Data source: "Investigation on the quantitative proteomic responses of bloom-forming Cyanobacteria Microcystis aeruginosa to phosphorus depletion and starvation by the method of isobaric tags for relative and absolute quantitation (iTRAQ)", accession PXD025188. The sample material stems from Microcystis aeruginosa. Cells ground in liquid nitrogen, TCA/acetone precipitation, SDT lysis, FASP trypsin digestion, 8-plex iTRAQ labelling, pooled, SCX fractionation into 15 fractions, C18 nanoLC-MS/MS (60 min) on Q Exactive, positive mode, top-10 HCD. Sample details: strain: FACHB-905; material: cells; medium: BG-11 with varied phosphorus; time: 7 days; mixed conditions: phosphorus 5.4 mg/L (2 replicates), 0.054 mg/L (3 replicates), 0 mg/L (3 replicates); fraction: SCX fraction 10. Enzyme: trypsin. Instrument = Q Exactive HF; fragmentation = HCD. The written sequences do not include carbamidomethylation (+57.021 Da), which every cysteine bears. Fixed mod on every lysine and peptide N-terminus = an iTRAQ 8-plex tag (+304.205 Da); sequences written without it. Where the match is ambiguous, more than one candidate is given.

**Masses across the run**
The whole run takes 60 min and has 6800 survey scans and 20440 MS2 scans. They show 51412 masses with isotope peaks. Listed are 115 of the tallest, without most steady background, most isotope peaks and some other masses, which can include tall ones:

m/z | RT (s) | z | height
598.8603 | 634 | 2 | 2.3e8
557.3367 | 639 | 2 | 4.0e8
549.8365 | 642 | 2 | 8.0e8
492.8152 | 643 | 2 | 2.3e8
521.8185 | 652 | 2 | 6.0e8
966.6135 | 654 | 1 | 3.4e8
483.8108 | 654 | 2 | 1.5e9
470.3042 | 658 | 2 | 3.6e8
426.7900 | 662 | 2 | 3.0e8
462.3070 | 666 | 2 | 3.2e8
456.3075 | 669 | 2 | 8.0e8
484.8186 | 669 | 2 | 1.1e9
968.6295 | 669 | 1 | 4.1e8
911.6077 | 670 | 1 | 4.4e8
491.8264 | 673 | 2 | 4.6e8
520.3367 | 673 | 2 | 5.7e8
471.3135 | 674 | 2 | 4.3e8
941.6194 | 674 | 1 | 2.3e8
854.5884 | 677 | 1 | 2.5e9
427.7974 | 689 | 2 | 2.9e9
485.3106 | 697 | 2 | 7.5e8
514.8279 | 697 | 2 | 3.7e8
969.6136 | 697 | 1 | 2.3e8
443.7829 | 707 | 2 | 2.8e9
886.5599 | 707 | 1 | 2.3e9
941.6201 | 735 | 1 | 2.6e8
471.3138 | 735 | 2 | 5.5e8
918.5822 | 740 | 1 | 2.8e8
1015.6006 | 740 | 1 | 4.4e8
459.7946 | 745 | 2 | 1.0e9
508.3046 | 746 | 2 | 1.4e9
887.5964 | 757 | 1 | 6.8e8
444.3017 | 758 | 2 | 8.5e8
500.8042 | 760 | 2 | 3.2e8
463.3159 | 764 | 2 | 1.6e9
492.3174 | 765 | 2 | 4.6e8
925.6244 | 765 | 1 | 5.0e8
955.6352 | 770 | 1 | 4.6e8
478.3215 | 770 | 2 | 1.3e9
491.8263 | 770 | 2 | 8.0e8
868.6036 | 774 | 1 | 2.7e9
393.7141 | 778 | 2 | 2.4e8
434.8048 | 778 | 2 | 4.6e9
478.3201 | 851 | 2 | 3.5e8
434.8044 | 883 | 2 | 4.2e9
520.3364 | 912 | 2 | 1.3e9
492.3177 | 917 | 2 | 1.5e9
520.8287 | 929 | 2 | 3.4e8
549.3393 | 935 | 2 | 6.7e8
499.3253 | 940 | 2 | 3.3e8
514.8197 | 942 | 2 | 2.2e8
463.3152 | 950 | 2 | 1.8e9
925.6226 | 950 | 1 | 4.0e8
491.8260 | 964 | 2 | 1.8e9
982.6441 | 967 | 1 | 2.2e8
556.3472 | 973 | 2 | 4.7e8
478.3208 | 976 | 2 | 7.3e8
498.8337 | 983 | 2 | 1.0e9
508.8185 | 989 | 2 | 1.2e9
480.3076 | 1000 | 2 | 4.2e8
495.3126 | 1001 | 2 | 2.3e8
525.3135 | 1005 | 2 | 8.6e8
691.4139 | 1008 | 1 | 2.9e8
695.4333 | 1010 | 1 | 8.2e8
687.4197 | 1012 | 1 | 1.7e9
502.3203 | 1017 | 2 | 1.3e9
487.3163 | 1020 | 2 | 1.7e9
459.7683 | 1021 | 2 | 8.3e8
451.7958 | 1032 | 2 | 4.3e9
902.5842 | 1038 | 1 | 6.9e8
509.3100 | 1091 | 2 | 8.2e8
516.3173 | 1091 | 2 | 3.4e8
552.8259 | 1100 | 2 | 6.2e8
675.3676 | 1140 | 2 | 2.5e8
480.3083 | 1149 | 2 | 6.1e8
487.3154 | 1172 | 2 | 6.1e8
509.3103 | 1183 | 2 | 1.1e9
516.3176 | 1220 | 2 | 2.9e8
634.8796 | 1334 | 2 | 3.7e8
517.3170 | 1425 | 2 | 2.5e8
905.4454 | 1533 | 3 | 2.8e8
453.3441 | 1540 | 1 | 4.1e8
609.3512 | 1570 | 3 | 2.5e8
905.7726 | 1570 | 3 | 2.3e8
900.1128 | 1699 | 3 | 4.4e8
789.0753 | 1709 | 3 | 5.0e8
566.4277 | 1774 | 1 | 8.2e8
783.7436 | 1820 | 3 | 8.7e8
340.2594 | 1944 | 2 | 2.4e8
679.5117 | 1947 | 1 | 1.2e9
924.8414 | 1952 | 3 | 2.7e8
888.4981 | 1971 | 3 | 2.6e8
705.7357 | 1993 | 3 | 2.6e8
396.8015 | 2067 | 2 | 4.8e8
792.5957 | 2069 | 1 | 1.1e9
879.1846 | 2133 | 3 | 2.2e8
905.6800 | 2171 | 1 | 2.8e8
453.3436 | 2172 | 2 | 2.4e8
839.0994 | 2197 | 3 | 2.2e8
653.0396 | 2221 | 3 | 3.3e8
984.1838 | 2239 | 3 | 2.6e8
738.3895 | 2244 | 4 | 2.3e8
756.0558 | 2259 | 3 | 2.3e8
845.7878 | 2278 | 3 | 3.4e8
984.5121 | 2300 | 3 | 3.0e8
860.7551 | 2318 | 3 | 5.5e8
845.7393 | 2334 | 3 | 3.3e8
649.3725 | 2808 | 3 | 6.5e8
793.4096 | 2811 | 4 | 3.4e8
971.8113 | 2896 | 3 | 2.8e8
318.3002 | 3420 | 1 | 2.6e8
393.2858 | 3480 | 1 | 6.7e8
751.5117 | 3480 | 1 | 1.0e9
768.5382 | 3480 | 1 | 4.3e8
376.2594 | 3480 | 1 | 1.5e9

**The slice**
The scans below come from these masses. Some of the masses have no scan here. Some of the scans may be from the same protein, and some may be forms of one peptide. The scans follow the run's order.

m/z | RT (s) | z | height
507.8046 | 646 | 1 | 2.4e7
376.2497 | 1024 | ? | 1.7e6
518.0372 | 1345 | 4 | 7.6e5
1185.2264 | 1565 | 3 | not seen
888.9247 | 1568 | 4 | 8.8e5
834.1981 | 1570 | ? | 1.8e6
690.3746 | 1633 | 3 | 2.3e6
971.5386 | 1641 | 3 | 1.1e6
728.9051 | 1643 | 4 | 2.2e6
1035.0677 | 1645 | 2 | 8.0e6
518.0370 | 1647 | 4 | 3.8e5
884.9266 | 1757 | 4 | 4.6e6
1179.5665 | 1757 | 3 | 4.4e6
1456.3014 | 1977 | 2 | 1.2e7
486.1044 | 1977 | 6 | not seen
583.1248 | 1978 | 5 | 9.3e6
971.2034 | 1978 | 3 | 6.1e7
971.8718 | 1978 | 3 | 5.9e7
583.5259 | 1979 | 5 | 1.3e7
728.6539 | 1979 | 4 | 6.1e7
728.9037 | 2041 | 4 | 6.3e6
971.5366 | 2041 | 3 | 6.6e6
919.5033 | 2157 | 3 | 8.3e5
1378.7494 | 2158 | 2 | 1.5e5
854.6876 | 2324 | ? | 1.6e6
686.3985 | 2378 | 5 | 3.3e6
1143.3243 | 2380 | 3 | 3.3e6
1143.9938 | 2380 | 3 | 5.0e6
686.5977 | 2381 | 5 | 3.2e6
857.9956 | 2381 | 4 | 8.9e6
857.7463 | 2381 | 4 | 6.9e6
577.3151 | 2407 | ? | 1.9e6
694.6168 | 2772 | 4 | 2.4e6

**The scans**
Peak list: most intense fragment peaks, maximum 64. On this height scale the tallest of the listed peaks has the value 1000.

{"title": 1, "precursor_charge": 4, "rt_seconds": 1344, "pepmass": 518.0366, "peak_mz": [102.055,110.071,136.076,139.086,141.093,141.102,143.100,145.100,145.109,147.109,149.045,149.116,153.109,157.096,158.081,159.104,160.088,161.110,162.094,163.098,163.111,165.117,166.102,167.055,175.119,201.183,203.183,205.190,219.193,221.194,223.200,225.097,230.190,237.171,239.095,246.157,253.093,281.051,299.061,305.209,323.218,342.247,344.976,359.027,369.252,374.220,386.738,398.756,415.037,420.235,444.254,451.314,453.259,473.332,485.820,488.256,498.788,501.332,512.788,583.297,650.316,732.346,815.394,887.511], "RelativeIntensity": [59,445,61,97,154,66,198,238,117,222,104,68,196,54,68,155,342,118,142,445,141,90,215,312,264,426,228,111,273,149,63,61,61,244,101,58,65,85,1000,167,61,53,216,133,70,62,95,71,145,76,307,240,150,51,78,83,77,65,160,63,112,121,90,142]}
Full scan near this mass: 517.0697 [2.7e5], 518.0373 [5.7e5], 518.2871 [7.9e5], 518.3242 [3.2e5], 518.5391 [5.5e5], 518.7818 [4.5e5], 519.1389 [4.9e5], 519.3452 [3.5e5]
Likeliest peptide: TIATVDHIVPTENQAR
Posterior probability: 0.50
Protein: 3-isopropylmalate dehydratase large subunit (leuC, B0JY97), if the peptide is right
Fragment assignments:
175.119	y1+
246.157	y2+
374.220	y3+
488.256	y4+
815.394	y7+
501.332	b2-H2O+
887.511	b6-H2O+
512.788	b7-H2O++
102.055	imm(E)
110.071	imm(H)

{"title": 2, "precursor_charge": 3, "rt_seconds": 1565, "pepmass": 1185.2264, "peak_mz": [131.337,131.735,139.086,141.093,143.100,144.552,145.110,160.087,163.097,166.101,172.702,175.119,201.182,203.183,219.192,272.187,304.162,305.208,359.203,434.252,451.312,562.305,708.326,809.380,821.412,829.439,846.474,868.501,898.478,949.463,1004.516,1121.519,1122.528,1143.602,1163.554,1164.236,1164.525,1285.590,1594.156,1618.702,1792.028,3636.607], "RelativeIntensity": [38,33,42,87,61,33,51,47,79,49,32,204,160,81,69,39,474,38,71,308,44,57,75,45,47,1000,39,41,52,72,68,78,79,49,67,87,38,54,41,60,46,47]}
Likeliest peptide: EAGCSM(ox)CLAMNPDKLQ(deam)GDQISASSSNR picked at isotope +1
Posterior probability: 0.90
Protein: 3-isopropylmalate dehydratase large subunit (leuC, B0JY97)
Fragment assignments:
175.119	y1+
708.326	y7+
821.412	y8+
949.463	y9+
1121.519	y11+
898.478	y14++
1004.516	y16++
434.252	b1+
562.305	b3+
809.380	b5+
1163.554	parent-CH4SO+++
1122.528	y11+ isotope

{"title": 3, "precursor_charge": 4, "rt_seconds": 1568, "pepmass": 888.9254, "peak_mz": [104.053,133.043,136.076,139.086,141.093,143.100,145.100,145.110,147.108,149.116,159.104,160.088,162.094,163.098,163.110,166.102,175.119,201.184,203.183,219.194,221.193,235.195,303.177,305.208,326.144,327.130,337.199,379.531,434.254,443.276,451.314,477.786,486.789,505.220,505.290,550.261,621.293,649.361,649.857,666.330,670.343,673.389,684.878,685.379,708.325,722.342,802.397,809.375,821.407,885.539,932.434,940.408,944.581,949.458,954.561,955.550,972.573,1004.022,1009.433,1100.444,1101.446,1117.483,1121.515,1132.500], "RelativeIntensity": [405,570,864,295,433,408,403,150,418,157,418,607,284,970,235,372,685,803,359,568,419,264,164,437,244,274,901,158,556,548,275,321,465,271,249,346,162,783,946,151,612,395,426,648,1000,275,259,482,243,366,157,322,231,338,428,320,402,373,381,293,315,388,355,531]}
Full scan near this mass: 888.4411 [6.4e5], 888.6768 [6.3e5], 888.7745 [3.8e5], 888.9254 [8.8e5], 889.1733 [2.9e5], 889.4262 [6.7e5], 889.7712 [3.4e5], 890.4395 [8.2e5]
Likeliest peptide: EAGCSMCLAM(ox)NPDKLQGDQISASSSNR picked at isotope +1
Posterior probability: 0.90
Not ruled out: EAGCSMCLAM(ox)N(deam)PDKLQGDQISASSSNR, 0.05
Either deamidation, or the instrument picked a heavier isotope.
Protein: 3-isopropylmalate dehydratase large subunit (leuC, B0JY97)
Fragment assignments (top candidate):
175.119	y1+
550.261	y5+
621.293	y6+
708.325	y7+
821.407	y8+
949.458	y9+
1121.515	y11+
1004.022	y16++
434.254	b1+
505.290	b2+
722.342	b4+
809.375	b5+
940.408	b6+
1100.444	b7+
932.434	y9-NH3+
327.130	NPD internal
104.053	imm(M)
133.043	imm(C(cam))
1101.446	b7+ isotope

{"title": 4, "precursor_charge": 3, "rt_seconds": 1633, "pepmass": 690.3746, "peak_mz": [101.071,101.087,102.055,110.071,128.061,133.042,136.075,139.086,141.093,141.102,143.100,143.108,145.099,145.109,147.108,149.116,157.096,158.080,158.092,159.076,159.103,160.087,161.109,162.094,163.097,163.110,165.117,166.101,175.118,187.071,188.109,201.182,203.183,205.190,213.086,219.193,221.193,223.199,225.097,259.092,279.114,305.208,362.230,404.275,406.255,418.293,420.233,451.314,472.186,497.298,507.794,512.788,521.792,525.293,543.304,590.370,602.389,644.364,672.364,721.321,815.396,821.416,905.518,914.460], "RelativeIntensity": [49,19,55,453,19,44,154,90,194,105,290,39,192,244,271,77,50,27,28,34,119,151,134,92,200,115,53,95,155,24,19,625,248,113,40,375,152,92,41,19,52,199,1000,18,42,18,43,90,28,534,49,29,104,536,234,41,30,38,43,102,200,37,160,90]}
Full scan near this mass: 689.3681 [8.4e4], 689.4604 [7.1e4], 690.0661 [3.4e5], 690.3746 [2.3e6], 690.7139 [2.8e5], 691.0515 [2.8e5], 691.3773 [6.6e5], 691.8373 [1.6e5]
Likeliest peptide: TIATVDHIVPTENQAR
Posterior probability: 0.50
Protein: 3-isopropylmalate dehydratase large subunit (leuC, B0JY97), if the peptide is right
Fragment assignments:
175.118	y1+
815.396	y7+
914.460	y8+
406.255	b1+
590.370	b3+
905.518	b6+
521.792	b7++
158.092	y1-NH3+
512.788	b7-H2O++
101.071	imm(Q)
102.055	imm(E)
110.071	imm(H)

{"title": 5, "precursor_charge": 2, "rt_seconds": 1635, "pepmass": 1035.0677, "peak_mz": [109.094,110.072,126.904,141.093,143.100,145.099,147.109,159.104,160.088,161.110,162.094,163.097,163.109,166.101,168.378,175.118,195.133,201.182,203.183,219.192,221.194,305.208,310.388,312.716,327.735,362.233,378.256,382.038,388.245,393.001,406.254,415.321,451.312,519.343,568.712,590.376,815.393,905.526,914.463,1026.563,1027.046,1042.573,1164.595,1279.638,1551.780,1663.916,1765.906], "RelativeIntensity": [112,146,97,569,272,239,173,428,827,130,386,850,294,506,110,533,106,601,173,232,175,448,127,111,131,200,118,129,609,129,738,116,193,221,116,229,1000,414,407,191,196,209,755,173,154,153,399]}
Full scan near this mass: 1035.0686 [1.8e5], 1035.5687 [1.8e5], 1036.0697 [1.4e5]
Likeliest peptide: TIATVDHIVPTENQAR
Posterior probability: 0.99
Protein: 3-isopropylmalate dehydratase large subunit (leuC, B0JY97)
Fragment assignments:
175.118	y1+
815.393	y7+
914.463	y8+
1164.595	y10+
1279.638	y11+
406.254	b1+
519.343	b2+
590.376	b3+
905.526	b6+
1042.573	b7+
378.256	a1+
1026.563	parent-NH3++
110.072	imm(H)
305.208	tag ion

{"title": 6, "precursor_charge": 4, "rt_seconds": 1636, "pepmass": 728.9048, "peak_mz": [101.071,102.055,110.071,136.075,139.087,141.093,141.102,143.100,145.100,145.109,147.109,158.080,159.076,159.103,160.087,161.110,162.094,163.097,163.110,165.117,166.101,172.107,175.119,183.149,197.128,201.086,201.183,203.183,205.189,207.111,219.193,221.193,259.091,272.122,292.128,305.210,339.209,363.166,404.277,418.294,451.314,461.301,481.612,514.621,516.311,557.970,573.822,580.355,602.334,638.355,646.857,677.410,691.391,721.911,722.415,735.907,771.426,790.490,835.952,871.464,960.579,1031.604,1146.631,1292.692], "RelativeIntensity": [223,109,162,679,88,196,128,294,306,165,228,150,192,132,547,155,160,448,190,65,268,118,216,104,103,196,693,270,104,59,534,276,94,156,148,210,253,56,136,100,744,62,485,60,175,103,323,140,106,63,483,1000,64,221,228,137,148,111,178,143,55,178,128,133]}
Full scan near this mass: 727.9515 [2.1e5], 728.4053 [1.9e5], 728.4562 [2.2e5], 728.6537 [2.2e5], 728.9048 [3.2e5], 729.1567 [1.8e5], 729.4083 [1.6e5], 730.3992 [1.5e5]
Likeliest peptide: RVEASIAN(deam)GATIAEAYQAIPEK picked at isotope +1
Posterior probability: 0.80
Protein: Photosystem II CP47 reaction center protein (psbB, B0JLU7), if the peptide is right
Fragment assignments:
451.314	y1+
580.355	y2+
677.410	y3+
339.209	y3++
790.490	y4+
960.579	b6+
1031.604	b7+
516.311	b7++
1146.631	b8+
573.822	b8++
602.334	b9++
735.907	b12-H2O++
771.426	b13-H2O++
835.952	b14-H2O++
871.464	b15-H2O++
272.122	AEA internal
363.166	AYQ internal
101.071	imm(Q)
102.055	imm(E)
136.075	imm(Y)
305.210	tag ion

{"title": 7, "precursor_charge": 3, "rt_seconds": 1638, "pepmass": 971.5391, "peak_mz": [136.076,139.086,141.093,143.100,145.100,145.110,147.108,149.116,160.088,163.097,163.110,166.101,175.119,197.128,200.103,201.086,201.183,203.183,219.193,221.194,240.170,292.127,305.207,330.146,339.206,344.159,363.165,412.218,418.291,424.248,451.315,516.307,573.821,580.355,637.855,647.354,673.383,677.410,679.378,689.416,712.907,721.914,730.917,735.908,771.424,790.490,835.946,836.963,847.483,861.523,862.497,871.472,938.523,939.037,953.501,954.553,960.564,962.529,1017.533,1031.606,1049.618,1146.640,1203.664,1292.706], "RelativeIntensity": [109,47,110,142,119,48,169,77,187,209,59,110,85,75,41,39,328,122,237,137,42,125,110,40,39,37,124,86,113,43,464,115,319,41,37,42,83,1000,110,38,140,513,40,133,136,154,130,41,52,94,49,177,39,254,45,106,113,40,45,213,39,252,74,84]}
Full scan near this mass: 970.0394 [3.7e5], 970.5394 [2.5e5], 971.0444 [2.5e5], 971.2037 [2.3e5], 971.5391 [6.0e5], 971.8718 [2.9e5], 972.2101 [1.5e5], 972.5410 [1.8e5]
Likeliest peptide: RVEASIAN(deam)GATIAEAYQAIPEK picked at isotope +1
Posterior probability: 0.90
Protein: Photosystem II CP47 reaction center protein (psbB, B0JLU7)
Fragment assignments:
451.315	y1+
580.355	y2+
677.410	y3+
339.206	y3++
790.490	y4+
861.523	y5+
689.416	b3+
847.483	b5+
424.248	b5++
960.564	b6+
1031.606	b7+
516.307	b7++
1146.640	b8+
573.821	b8++
1203.664	b9+
637.855	b10++
679.378	b11-H2O++
735.908	b12-H2O++
771.424	b13-H2O++
835.946	b14-H2O++
871.472	b15-H2O++
953.501	b16-NH3++
1017.533	b17-NH3++
200.103	QA internal
201.086	EA internal
292.127	YQ internal
363.165	AYQ internal
136.076	imm(Y)

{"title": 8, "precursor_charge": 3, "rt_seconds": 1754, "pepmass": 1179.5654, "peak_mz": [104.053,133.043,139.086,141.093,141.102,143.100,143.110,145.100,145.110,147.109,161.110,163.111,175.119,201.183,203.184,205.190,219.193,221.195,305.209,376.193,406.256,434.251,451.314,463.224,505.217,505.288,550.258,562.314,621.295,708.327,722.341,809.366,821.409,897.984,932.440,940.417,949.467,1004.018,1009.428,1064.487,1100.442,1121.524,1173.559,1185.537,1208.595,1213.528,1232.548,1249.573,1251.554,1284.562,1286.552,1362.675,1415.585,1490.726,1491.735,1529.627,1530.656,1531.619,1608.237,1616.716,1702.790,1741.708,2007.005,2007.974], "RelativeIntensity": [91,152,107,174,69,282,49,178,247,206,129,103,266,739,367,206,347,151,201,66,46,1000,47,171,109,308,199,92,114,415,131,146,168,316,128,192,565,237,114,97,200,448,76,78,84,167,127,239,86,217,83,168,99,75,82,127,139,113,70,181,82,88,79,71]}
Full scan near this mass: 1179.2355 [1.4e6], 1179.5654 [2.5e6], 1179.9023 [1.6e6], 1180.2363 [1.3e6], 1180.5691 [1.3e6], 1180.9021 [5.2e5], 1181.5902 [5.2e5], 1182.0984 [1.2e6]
Likeliest peptide: EAGCSMCLAMNPDKLQGDQISASSSNR picked at isotope +1
Posterior probability: 0.95
Protein: 3-isopropylmalate dehydratase large subunit (leuC, B0JY97)
Fragment assignments:
175.119	y1+
376.193	y3+
463.224	y4+
550.258	y5+
621.295	y6+
708.327	y7+
821.409	y8+
949.467	y9+
1064.487	y10+
1121.524	y11+
1249.573	y12+
1362.675	y13+
897.984	y14++
2007.005	y16+
1004.018	y16++
434.251	b1+
505.288	b2+
562.314	b3+
722.341	b4+
809.366	b5+
940.417	b6+
1100.442	b7+
1213.528	b8+
1284.562	b9+
1415.585	b10+
1529.627	b11+
1741.708	b13+
932.440	y9-NH3+
1232.548	y12-NH3+
406.256	a1+
1185.537	a8+
1173.559	parent-NH3+++
104.053	imm(M)
133.043	imm(C(cam))
305.209	tag ion

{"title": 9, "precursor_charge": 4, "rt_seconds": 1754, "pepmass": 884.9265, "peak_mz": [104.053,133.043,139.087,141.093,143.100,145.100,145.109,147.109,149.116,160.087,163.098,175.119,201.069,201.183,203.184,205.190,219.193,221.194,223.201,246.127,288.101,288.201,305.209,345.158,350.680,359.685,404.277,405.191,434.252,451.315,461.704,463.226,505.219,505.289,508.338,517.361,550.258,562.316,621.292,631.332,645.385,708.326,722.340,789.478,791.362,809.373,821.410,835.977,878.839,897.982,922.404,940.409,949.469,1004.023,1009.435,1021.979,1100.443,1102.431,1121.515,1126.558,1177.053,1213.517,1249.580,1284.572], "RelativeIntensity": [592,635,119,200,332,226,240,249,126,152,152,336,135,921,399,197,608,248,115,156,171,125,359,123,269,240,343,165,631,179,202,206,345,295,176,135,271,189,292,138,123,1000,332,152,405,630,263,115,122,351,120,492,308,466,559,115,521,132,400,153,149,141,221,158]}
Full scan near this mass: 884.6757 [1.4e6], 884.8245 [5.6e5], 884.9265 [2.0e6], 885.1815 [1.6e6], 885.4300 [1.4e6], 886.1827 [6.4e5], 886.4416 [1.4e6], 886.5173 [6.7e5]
Likeliest peptide: EAGCSMCLAMNPDKLQGDQISASSSNR picked at isotope +1
Posterior probability: 0.98
Protein: 3-isopropylmalate dehydratase large subunit (leuC, B0JY97)
Fragment assignments:
175.119	y1+
463.226	y4+
550.258	y5+
621.292	y6+
708.326	y7+
821.410	y8+
949.469	y9+
1121.515	y11+
1249.580	y12+
897.982	y14++
1004.023	y16++
1126.558	y18++
434.252	b1+
505.289	b2+
562.316	b3+
722.340	b4+
809.373	b5+
940.409	b6+
1100.443	b7+
1213.517	b8+
1284.572	b9+
791.362	b5-H2O+
922.404	b6-H2O+
345.158	CLA internal
645.385	PDK internal
789.478	DKLQ internal
104.053	imm(M)
133.043	imm(C(cam))
305.209	tag ion

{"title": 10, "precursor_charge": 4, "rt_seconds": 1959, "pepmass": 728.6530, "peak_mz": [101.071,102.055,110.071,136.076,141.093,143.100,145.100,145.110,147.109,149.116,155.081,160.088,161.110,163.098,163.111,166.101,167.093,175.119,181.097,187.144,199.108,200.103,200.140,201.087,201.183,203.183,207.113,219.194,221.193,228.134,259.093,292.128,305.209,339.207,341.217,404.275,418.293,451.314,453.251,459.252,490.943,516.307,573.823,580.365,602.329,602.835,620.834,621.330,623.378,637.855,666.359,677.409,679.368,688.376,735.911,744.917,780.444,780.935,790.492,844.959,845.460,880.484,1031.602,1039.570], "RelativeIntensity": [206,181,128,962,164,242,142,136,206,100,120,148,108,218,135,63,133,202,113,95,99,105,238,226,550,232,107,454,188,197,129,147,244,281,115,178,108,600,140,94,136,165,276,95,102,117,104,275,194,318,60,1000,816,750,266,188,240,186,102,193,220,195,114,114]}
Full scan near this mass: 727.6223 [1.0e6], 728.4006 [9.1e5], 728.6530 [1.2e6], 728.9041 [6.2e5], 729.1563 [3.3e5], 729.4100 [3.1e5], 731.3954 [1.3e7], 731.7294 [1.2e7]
Likeliest peptide: RVEASIAN(deam)GATIAEAYQAIPEK
Posterior probability: 0.98
Protein: Photosystem II CP47 reaction center protein (psbB, B0JLU7)
Fragment assignments:
451.314	y1+
580.365	y2+
677.409	y3+
339.207	y3++
790.492	y4+
1031.602	b7+
516.307	b7++
573.823	b8++
602.329	b9++
637.855	b10++
688.376	b11++
744.917	b12++
780.444	b13++
844.959	b14++
880.484	b15++
679.368	b11-H2O++
735.911	b12-H2O++
200.103	QA internal
201.087	EA internal
292.128	YQ internal
101.071	imm(Q)
102.055	imm(E)
136.076	imm(Y)
305.209	tag ion
602.835	b9++ isotope
845.460	b14++ isotope

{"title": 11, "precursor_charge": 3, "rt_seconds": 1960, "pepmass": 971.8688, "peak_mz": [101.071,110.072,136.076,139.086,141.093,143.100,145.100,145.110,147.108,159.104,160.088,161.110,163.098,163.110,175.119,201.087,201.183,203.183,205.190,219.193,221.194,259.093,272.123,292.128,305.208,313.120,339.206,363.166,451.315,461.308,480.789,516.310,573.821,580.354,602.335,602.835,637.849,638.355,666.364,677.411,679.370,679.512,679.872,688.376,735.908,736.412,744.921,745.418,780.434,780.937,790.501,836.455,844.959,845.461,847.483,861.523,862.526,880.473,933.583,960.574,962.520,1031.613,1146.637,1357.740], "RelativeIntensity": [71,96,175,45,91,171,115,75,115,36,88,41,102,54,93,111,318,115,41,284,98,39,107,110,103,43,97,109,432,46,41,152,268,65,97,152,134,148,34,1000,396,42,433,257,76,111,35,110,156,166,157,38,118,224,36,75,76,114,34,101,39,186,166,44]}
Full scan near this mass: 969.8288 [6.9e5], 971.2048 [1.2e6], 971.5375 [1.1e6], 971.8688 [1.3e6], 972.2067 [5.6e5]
Likeliest peptide: RVEASIAN(deam)GATIAEAYQAIPEK picked at isotope +2
Posterior probability: 0.90
Protein: Photosystem II CP47 reaction center protein (psbB, B0JLU7)
Fragment assignments:
451.315	y1+
580.354	y2+
677.411	y3+
339.206	y3++
790.501	y4+
861.523	y5+
461.308	b1+
847.483	b5+
960.574	b6+
480.789	b6++
1031.613	b7+
516.310	b7++
1146.637	b8+
573.821	b8++
602.335	b9++
637.849	b10++
688.376	b11++
744.921	b12++
780.434	b13++
844.959	b14++
880.473	b15++
1357.740	b11-H2O+
679.370	b11-H2O++
679.872	b11-NH3++
735.908	b12-H2O++
736.412	b12-NH3++
836.455	b14-NH3++
201.087	EA internal
272.123	AEA internal
292.128	YQ internal
363.166	AYQ internal
101.071	imm(Q)
136.076	imm(Y)
602.835	b9++ isotope
638.355	b10++ isotope
745.418	b12++ isotope
780.937	b13++ isotope
845.461	b14++ isotope
862.526	y5+ isotope

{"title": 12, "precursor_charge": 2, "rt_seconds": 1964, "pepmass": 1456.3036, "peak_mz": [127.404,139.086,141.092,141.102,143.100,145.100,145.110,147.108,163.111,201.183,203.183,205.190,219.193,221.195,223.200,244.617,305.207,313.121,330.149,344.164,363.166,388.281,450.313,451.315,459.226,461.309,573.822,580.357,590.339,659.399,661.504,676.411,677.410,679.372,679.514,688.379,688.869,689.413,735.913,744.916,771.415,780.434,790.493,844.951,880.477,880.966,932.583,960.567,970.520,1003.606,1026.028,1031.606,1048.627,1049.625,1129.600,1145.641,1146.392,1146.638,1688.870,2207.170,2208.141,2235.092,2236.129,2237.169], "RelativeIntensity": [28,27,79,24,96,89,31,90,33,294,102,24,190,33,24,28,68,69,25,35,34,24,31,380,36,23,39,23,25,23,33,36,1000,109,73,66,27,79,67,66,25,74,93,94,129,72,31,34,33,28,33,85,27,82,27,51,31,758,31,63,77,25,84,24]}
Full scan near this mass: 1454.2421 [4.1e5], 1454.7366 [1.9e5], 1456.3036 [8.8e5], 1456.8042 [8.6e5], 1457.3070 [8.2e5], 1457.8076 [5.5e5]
Same neutral mass as scan 10, at another charge and at about the same time. The peaks in common include scan 10's b12++, b13++, b14++, b15++, y1+, y2+, y3+ and y4+.
Likeliest peptide: RVEASIAN(deam)GATIAEAYQAIPEK
Posterior probability: 0.99
Protein: Photosystem II CP47 reaction center protein (psbB, B0JLU7)
Fragment assignments:
451.315	y1+
580.357	y2+
677.410	y3+
790.493	y4+
461.309	b1+
689.413	b3+
960.567	b6+
1031.606	b7+
1146.638	b8+
688.379	b11++
744.916	b12++
780.434	b13++
844.951	b14++
880.477	b15++
1026.028	b17++
659.399	y3-H2O+
1129.600	b8-NH3+
679.372	b11-H2O++
735.913	b12-H2O++
771.415	b13-H2O++
932.583	a6+
363.166	AYQ internal

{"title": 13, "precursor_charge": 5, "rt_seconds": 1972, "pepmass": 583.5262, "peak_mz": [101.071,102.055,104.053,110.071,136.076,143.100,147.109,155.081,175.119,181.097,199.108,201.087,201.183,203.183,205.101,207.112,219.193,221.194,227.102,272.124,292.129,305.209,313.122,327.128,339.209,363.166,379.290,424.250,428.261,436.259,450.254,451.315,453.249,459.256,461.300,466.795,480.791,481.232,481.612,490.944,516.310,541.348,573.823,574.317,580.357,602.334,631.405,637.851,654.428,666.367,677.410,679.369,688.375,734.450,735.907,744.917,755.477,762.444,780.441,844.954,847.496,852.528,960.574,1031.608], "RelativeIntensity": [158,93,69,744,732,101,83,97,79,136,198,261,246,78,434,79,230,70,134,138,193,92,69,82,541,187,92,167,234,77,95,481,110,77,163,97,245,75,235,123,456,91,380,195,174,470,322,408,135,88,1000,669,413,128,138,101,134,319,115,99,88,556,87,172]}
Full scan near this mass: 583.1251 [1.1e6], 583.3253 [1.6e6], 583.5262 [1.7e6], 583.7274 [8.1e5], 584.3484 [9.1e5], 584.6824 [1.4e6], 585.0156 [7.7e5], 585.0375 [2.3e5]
Likeliest peptide: RVEASIAN(deam)GATIAEAYQAIPEK picked at isotope +2
Posterior probability: 0.80
Protein: Photosystem II CP47 reaction center protein (psbB, B0JLU7), if the peptide is right
Fragment assignments:
451.315	y1+
580.357	y2+
677.410	y3+
339.209	y3++
847.496	b5+
424.250	b5++
960.574	b6+
480.791	b6++
1031.608	b7+
516.310	b7++
573.823	b8++
602.334	b9++
637.851	b10++
688.375	b11++
744.917	b12++
780.441	b13++
844.954	b14++
679.369	b11-H2O++
735.907	b12-H2O++
199.108	PE-CO internal
201.087	EA internal
227.102	PE internal
272.124	AEA internal
292.129	YQ internal
363.166	AYQ internal
101.071	imm(Q)
102.055	imm(E)
136.076	imm(Y)
305.209	tag ion

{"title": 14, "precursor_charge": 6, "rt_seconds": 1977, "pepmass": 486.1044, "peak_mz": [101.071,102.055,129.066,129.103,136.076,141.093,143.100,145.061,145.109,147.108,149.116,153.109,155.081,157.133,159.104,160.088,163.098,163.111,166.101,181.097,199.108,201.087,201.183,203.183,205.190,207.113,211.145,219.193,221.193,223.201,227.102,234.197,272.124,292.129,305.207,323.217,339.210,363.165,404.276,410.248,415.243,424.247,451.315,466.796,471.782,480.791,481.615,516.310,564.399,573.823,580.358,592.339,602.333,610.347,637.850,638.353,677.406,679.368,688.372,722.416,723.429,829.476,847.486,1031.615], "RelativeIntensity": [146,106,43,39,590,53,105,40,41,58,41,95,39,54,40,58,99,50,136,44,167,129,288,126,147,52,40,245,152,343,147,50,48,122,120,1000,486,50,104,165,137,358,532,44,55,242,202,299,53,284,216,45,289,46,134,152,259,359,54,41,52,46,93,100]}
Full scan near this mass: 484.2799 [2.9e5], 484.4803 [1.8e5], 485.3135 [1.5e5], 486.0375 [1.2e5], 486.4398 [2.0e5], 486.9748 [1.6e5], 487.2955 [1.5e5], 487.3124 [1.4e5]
Same neutral mass as scan 10, at another charge and at about the same time. The peaks in common include scan 10's b8++, b9++, b10++, b11++, y1+, y2+, y3+ and y3++.
Likeliest peptide: RVEASIAN(deam)GATIAEAYQAIPEK
Posterior probability: 0.90
Protein: Photosystem II CP47 reaction center protein (psbB, B0JLU7)
Fragment assignments:
451.315	y1+
580.358	y2+
677.406	y3+
339.210	y3++
847.486	b5+
424.247	b5++
480.791	b6++
1031.615	b7+
516.310	b7++
573.823	b8++
602.333	b9++
637.850	b10++
688.372	b11++
829.476	b5-H2O+
415.243	b5-H2O++
471.782	b6-H2O++
679.368	b11-H2O++
129.066	GA internal
199.108	PE-CO internal
201.087	EA internal
211.145	IP internal
227.102	PE internal
272.124	AEA internal
292.129	YQ internal
363.165	AYQ internal
101.071	imm(Q)
102.055	imm(E)
136.076	imm(Y)
638.353	b10++ isotope

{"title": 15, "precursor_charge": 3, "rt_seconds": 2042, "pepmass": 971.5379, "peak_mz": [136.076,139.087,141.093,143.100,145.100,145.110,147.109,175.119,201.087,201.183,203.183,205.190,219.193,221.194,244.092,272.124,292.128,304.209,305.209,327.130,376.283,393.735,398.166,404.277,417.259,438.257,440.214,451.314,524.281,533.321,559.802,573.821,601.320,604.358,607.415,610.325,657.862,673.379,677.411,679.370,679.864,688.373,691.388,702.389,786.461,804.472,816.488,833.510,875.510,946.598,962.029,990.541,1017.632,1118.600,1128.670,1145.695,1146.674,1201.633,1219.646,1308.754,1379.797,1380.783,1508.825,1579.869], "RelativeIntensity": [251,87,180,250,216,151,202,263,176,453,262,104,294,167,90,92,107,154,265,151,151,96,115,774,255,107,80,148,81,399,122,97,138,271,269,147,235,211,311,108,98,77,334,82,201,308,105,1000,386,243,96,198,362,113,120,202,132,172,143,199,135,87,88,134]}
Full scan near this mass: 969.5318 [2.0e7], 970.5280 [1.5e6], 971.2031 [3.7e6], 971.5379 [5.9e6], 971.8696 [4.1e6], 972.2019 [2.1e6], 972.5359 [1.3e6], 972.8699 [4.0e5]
Likeliest peptide: RVEASIAN(deam)GATIAEAYQAIPEK picked at isotope +1
Posterior probability: 0.25
Protein: Photosystem II CP47 reaction center protein (psbB, B0JLU7), if the peptide is right
Fragment assignments:
451.314	y1+
677.411	y3+
573.821	b8++
688.373	b11++
679.370	b11-H2O++
679.864	b11-NH3++
136.076	imm(Y)

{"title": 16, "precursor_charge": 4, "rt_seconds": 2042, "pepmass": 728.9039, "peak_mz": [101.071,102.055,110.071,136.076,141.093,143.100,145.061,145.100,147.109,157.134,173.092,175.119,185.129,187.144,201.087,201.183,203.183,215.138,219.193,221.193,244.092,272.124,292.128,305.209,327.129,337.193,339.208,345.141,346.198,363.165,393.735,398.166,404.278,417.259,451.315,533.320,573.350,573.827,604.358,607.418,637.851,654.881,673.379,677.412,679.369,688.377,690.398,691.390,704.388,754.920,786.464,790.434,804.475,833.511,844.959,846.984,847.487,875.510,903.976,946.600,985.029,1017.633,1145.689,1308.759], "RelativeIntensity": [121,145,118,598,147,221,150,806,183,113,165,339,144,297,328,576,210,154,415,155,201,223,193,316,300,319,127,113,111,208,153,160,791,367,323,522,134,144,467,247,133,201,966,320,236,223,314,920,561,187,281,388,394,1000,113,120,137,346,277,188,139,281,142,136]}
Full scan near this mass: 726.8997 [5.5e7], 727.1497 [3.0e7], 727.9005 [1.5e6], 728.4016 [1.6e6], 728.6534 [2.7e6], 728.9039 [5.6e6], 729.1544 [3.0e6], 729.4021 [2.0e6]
Likeliest peptide: RVEASIAN(deam)GATIAEAYQAIPEK picked at isotope +1
Posterior probability: 0.30
Protein: Photosystem II CP47 reaction center protein (psbB, B0JLU7), if the peptide is right
Fragment assignments:
451.315	y1+
677.412	y3+
339.208	y3++
847.487	b5+
573.827	b8++
637.851	b10++
688.377	b11++
844.959	b14++
679.369	b11-H2O++
101.071	imm(Q)
102.055	imm(E)
136.076	imm(Y)
305.209	tag ion

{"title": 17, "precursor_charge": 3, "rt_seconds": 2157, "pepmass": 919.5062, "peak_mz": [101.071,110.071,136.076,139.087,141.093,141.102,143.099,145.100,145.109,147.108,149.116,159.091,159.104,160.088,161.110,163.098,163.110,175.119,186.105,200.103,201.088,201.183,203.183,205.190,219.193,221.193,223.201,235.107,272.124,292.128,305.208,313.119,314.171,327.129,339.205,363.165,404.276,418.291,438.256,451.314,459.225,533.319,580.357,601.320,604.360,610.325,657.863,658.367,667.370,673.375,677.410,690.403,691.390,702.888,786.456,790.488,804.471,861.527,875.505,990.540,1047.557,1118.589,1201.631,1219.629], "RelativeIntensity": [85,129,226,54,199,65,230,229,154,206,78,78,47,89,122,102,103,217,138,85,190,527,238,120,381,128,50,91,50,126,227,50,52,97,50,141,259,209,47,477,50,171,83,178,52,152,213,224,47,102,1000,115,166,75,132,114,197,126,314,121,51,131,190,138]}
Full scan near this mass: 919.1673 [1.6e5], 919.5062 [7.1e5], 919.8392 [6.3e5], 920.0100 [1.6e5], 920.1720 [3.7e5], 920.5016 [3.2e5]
Likeliest peptide: VEASIAN(deam)GATIAEAYQAIPEK picked at isotope +1
Posterior probability: 0.90
Protein: Photosystem II CP47 reaction center protein (psbB, B0JLU7)
Fragment assignments:
451.314	y1+
580.357	y2+
677.410	y3+
339.205	y3++
790.488	y4+
861.527	y5+
404.276	b1+
533.319	b2+
604.360	b3+
691.390	b4+
804.471	b5+
875.505	b6+
990.540	b7+
1047.557	b8+
1118.589	b9+
1219.629	b10+
673.375	b4-H2O+
786.456	b5-H2O+
1201.631	b10-H2O+
272.124	AEA internal
314.171	IAE internal
363.165	AYQ internal
101.071	imm(Q)
136.076	imm(Y)
305.208	tag ion

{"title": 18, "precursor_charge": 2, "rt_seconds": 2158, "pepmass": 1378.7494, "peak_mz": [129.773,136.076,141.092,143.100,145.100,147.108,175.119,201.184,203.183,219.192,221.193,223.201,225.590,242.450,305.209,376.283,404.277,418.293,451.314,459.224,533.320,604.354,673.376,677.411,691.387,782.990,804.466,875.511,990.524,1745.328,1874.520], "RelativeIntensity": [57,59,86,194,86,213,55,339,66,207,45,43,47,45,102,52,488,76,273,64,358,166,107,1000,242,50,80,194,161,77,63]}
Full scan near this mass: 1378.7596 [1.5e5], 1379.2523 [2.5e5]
Likeliest peptide: VEASIAN(deam)GATIAEAYQAIPEK picked at isotope +1
Posterior probability: 0.85
Protein: Photosystem II CP47 reaction center protein (psbB, B0JLU7)
Fragment assignments:
451.314	y1+
677.411	y3+
404.277	b1+
533.320	b2+
604.354	b3+
691.387	b4+
804.466	b5+
875.511	b6+
990.524	b7+
673.376	b4-H2O+
376.283	a1+
136.076	imm(Y)
305.209	tag ion

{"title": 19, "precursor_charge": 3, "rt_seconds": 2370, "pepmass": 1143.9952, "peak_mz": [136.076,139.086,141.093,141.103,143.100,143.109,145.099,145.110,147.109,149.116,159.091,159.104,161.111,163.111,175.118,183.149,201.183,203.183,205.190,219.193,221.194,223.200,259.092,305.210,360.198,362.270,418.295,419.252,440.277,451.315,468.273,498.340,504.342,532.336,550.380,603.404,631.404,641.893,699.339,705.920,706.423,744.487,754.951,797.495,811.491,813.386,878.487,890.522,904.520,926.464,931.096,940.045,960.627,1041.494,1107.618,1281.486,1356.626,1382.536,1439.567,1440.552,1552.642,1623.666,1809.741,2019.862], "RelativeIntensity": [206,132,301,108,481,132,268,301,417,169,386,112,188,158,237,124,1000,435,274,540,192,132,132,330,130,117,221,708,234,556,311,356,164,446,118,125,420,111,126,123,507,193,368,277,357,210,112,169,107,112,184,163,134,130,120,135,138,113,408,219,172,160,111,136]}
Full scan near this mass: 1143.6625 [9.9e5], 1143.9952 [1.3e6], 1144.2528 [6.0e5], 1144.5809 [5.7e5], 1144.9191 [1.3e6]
Likeliest peptide: YCANIDSLDVLPIQKEPSILVK picked at isotope +2
Posterior probability: 0.90
Protein: Probable 2-phosphosulfolactate phosphatase (comB, B0JV88)
Fragment assignments:
451.315	y1+
550.380	y2+
960.627	y6+
468.273	b1+
699.339	b3+
813.386	b4+
926.464	b5+
1041.494	b6+
1356.626	b9+
440.277	a1+
136.076	imm(Y)
305.210	tag ion

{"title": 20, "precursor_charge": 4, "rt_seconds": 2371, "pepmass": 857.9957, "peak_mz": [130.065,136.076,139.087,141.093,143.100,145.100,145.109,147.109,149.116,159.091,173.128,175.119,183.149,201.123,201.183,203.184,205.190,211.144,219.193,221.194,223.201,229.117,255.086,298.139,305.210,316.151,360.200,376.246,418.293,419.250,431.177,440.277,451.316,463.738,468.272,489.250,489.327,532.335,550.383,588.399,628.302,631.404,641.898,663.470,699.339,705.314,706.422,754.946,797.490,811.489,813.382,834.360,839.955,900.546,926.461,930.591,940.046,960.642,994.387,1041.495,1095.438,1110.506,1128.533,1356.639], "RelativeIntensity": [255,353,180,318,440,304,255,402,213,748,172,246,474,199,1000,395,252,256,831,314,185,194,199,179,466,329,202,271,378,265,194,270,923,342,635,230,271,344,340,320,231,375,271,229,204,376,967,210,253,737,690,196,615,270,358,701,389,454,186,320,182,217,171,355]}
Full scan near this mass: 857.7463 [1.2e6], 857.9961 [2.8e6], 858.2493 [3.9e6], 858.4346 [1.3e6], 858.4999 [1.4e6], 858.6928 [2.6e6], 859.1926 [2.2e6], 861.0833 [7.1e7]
Likeliest peptide: YCANIDSLDVLPIQKEPSILVK picked at isotope +1
Posterior probability: 0.99
Protein: Probable 2-phosphosulfolactate phosphatase (comB, B0JV88)
Fragment assignments:
451.316	y1+
550.383	y2+
663.470	y3+
960.642	y6+
930.591	y11++
468.272	b1+
628.302	b2+
699.339	b3+
813.382	b4+
926.461	b5+
1041.495	b6+
1128.533	b7+
1356.639	b9+
1110.506	b7-H2O+
440.277	a1+
298.139	IDS-H2O internal
316.151	IDS internal
431.177	DSLD internal
900.546	PIQKE internal
136.076	imm(Y)
305.210	tag ion

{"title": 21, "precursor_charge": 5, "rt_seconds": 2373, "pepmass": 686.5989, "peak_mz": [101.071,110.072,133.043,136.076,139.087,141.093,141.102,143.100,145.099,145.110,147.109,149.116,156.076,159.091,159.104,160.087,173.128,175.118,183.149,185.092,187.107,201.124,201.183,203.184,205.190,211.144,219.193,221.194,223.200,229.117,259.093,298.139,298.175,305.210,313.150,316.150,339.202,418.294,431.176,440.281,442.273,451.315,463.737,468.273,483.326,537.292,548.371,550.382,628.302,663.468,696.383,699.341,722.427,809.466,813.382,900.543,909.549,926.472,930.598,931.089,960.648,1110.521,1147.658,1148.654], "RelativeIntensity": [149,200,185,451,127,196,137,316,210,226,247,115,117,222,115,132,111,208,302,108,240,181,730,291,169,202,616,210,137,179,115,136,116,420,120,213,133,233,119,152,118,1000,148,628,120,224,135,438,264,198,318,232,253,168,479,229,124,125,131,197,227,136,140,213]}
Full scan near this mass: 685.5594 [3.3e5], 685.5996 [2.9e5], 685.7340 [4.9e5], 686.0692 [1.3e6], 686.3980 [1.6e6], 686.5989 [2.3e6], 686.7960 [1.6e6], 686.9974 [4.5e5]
Likeliest peptide: YCANIDSLDVLPIQKEPSILVK picked at isotope +1
Posterior probability: 0.90
Protein: Probable 2-phosphosulfolactate phosphatase (comB, B0JV88)
Fragment assignments:
451.315	y1+
550.382	y2+
663.468	y3+
930.598	y11++
468.273	b1+
628.302	b2+
699.341	b3+
813.382	b4+
926.472	b5+
1110.521	b7-H2O+
440.281	a1+
298.139	IDS-H2O internal
298.175	PSI internal
316.150	IDS internal
339.202	PIQ internal
431.176	DSLD internal
900.543	PIQKE internal
101.071	imm(Q)
133.043	imm(C(cam))
136.076	imm(Y)
305.210	tag ion

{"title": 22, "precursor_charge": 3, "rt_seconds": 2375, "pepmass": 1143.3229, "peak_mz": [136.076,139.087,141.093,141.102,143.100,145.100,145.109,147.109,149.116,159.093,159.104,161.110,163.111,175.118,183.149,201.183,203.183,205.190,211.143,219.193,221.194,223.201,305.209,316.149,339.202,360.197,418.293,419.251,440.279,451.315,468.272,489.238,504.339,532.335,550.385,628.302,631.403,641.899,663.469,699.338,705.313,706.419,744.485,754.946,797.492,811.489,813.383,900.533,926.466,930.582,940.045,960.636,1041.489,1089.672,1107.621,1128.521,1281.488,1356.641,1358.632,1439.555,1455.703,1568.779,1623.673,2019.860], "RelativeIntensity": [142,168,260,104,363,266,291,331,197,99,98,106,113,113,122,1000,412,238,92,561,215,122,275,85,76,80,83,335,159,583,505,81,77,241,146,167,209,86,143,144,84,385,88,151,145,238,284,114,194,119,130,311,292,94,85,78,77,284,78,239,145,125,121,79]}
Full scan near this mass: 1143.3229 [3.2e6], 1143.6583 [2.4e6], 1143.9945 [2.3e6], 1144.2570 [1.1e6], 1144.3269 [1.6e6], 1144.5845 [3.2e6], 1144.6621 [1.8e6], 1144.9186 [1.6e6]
Likeliest peptide: YCANIDSLDVLPIQKEPSILVK
Posterior probability: 0.99
Protein: Probable 2-phosphosulfolactate phosphatase (comB, B0JV88)
Fragment assignments:
451.315	y1+
550.385	y2+
663.469	y3+
960.636	y6+
1089.672	y7+
930.582	y11++
468.272	b1+
628.302	b2+
699.338	b3+
813.383	b4+
926.466	b5+
1041.489	b6+
1128.521	b7+
1356.641	b9+
1455.703	b10+
1568.779	b11+
440.279	a1+
316.149	IDS internal
339.202	PIQ internal
136.076	imm(Y)
305.209	tag ion

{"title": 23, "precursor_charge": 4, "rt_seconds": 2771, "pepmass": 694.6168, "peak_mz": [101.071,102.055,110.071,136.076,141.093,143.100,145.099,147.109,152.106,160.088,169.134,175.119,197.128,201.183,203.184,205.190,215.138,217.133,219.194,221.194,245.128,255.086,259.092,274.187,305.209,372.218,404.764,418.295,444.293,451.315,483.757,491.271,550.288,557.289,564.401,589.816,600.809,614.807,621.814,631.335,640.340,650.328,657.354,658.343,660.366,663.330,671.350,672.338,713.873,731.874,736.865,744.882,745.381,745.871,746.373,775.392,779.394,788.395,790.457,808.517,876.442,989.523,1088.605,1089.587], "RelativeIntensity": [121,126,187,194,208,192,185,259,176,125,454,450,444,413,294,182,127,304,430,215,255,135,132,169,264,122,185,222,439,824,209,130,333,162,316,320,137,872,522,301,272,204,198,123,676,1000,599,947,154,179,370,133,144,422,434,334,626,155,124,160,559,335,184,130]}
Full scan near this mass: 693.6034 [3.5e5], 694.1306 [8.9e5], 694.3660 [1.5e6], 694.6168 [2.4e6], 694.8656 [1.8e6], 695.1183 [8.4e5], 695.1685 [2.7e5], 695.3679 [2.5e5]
Likeliest peptide: RM(ox)PNFFETFPVVLTDSEGIVR picked at isotope +1
Posterior probability: 0.99
Protein: Photosystem II CP47 reaction center protein (psbB, B0JLU7)
Fragment assignments:
175.119	y1+
274.187	y2+
444.293	y4+
660.366	y6+
775.392	y7+
876.442	y8+
989.523	y9+
483.757	b5++
557.289	b6++
621.814	b7++
672.338	b8++
745.871	b9++
663.330	b8-H2O++
736.865	b9-H2O++
102.055	imm(E)
746.373	b9++ isotope

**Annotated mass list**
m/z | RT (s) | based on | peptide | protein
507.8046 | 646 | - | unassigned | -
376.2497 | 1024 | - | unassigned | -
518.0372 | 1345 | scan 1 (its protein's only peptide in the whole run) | TIATVDHIVPTENQAR (only a guess) | leuC, if the peptide is right (rests on one peptide)
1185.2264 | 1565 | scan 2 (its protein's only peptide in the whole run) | EAGCSM(ox)CLAMNPDKLQ(deam)GDQISASSSNR picked at isotope +1 | leuC (rests on one peptide)
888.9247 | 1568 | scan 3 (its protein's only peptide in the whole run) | EAGCSMCLAM(ox)NPDKLQGDQISASSSNR picked at isotope +1 | leuC (rests on one peptide)
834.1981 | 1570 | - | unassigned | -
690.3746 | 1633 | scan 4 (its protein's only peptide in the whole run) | TIATVDHIVPTENQAR (only a guess) | leuC, if the peptide is right (rests on one peptide)
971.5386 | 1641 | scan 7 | RVEASIAN(deam)GATIAEAYQAIPEK picked at isotope +1 | psbB
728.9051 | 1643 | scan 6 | RVEASIAN(deam)GATIAEAYQAIPEK picked at isotope +1 (uncertain) | psbB, if the peptide is right
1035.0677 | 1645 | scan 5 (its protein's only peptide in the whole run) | TIATVDHIVPTENQAR | leuC (rests on one peptide)
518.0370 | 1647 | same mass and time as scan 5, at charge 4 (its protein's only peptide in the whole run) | TIATVDHIVPTENQAR | leuC (rests on one peptide)
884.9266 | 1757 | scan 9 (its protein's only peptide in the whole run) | EAGCSMCLAMNPDKLQGDQISASSSNR picked at isotope +1 | leuC (rests on one peptide)
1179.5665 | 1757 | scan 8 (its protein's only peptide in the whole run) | EAGCSMCLAMNPDKLQGDQISASSSNR picked at isotope +1 | leuC (rests on one peptide)
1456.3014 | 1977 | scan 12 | RVEASIAN(deam)GATIAEAYQAIPEK | psbB
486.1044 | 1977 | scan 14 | RVEASIAN(deam)GATIAEAYQAIPEK | psbB
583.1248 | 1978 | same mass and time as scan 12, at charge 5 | RVEASIAN(deam)GATIAEAYQAIPEK | psbB
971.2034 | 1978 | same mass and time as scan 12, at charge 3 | RVEASIAN(deam)GATIAEAYQAIPEK | psbB
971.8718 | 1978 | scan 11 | RVEASIAN(deam)GATIAEAYQAIPEK picked at isotope +2 | psbB
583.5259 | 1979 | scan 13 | RVEASIAN(deam)GATIAEAYQAIPEK picked at isotope +2 (uncertain) | psbB, if the peptide is right
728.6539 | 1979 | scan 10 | RVEASIAN(deam)GATIAEAYQAIPEK | psbB
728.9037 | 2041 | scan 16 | RVEASIAN(deam)GATIAEAYQAIPEK picked at isotope +1 (only a guess) | psbB, if the peptide is right
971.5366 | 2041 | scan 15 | RVEASIAN(deam)GATIAEAYQAIPEK picked at isotope +1 (only a guess) | psbB, if the peptide is right
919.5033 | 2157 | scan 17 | VEASIAN(deam)GATIAEAYQAIPEK picked at isotope +1 | psbB
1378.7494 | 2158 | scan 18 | VEASIAN(deam)GATIAEAYQAIPEK picked at isotope +1 | psbB
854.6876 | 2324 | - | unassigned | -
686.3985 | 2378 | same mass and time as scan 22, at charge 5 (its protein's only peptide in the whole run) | YCANIDSLDVLPIQKEPSILVK | comB (rests on one peptide)
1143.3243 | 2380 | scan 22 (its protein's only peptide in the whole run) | YCANIDSLDVLPIQKEPSILVK | comB (rests on one peptide)
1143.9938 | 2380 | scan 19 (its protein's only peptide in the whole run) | YCANIDSLDVLPIQKEPSILVK picked at isotope +2 | comB (rests on one peptide)
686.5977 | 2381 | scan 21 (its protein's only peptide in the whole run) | YCANIDSLDVLPIQKEPSILVK picked at isotope +1 | comB (rests on one peptide)
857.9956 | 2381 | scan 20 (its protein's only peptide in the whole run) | YCANIDSLDVLPIQKEPSILVK picked at isotope +1 | comB (rests on one peptide)
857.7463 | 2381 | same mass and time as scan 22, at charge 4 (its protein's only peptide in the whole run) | YCANIDSLDVLPIQKEPSILVK | comB (rests on one peptide)
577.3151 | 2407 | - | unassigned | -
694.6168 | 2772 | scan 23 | RM(ox)PNFFETFPVVLTDSEGIVR picked at isotope +1 | psbB

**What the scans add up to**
- Scans 2, 3, 5, 8 and 9: 2 peptides of 3-isopropylmalate dehydratase large subunit (leuC, B0JY97). These scans cover residues 58-73 and 402-428 of its 466 residues. Scans 1 and 4 may belong here too.
- Scans 7, 10, 11, 12, 14, 17, 18 and 23: 3 peptides of Photosystem II CP47 reaction center protein (psbB, B0JLU7). These scans cover residues 287-308 and 358-378 of its 508 residues. Scans 6, 13, 15 and 16 may belong here too.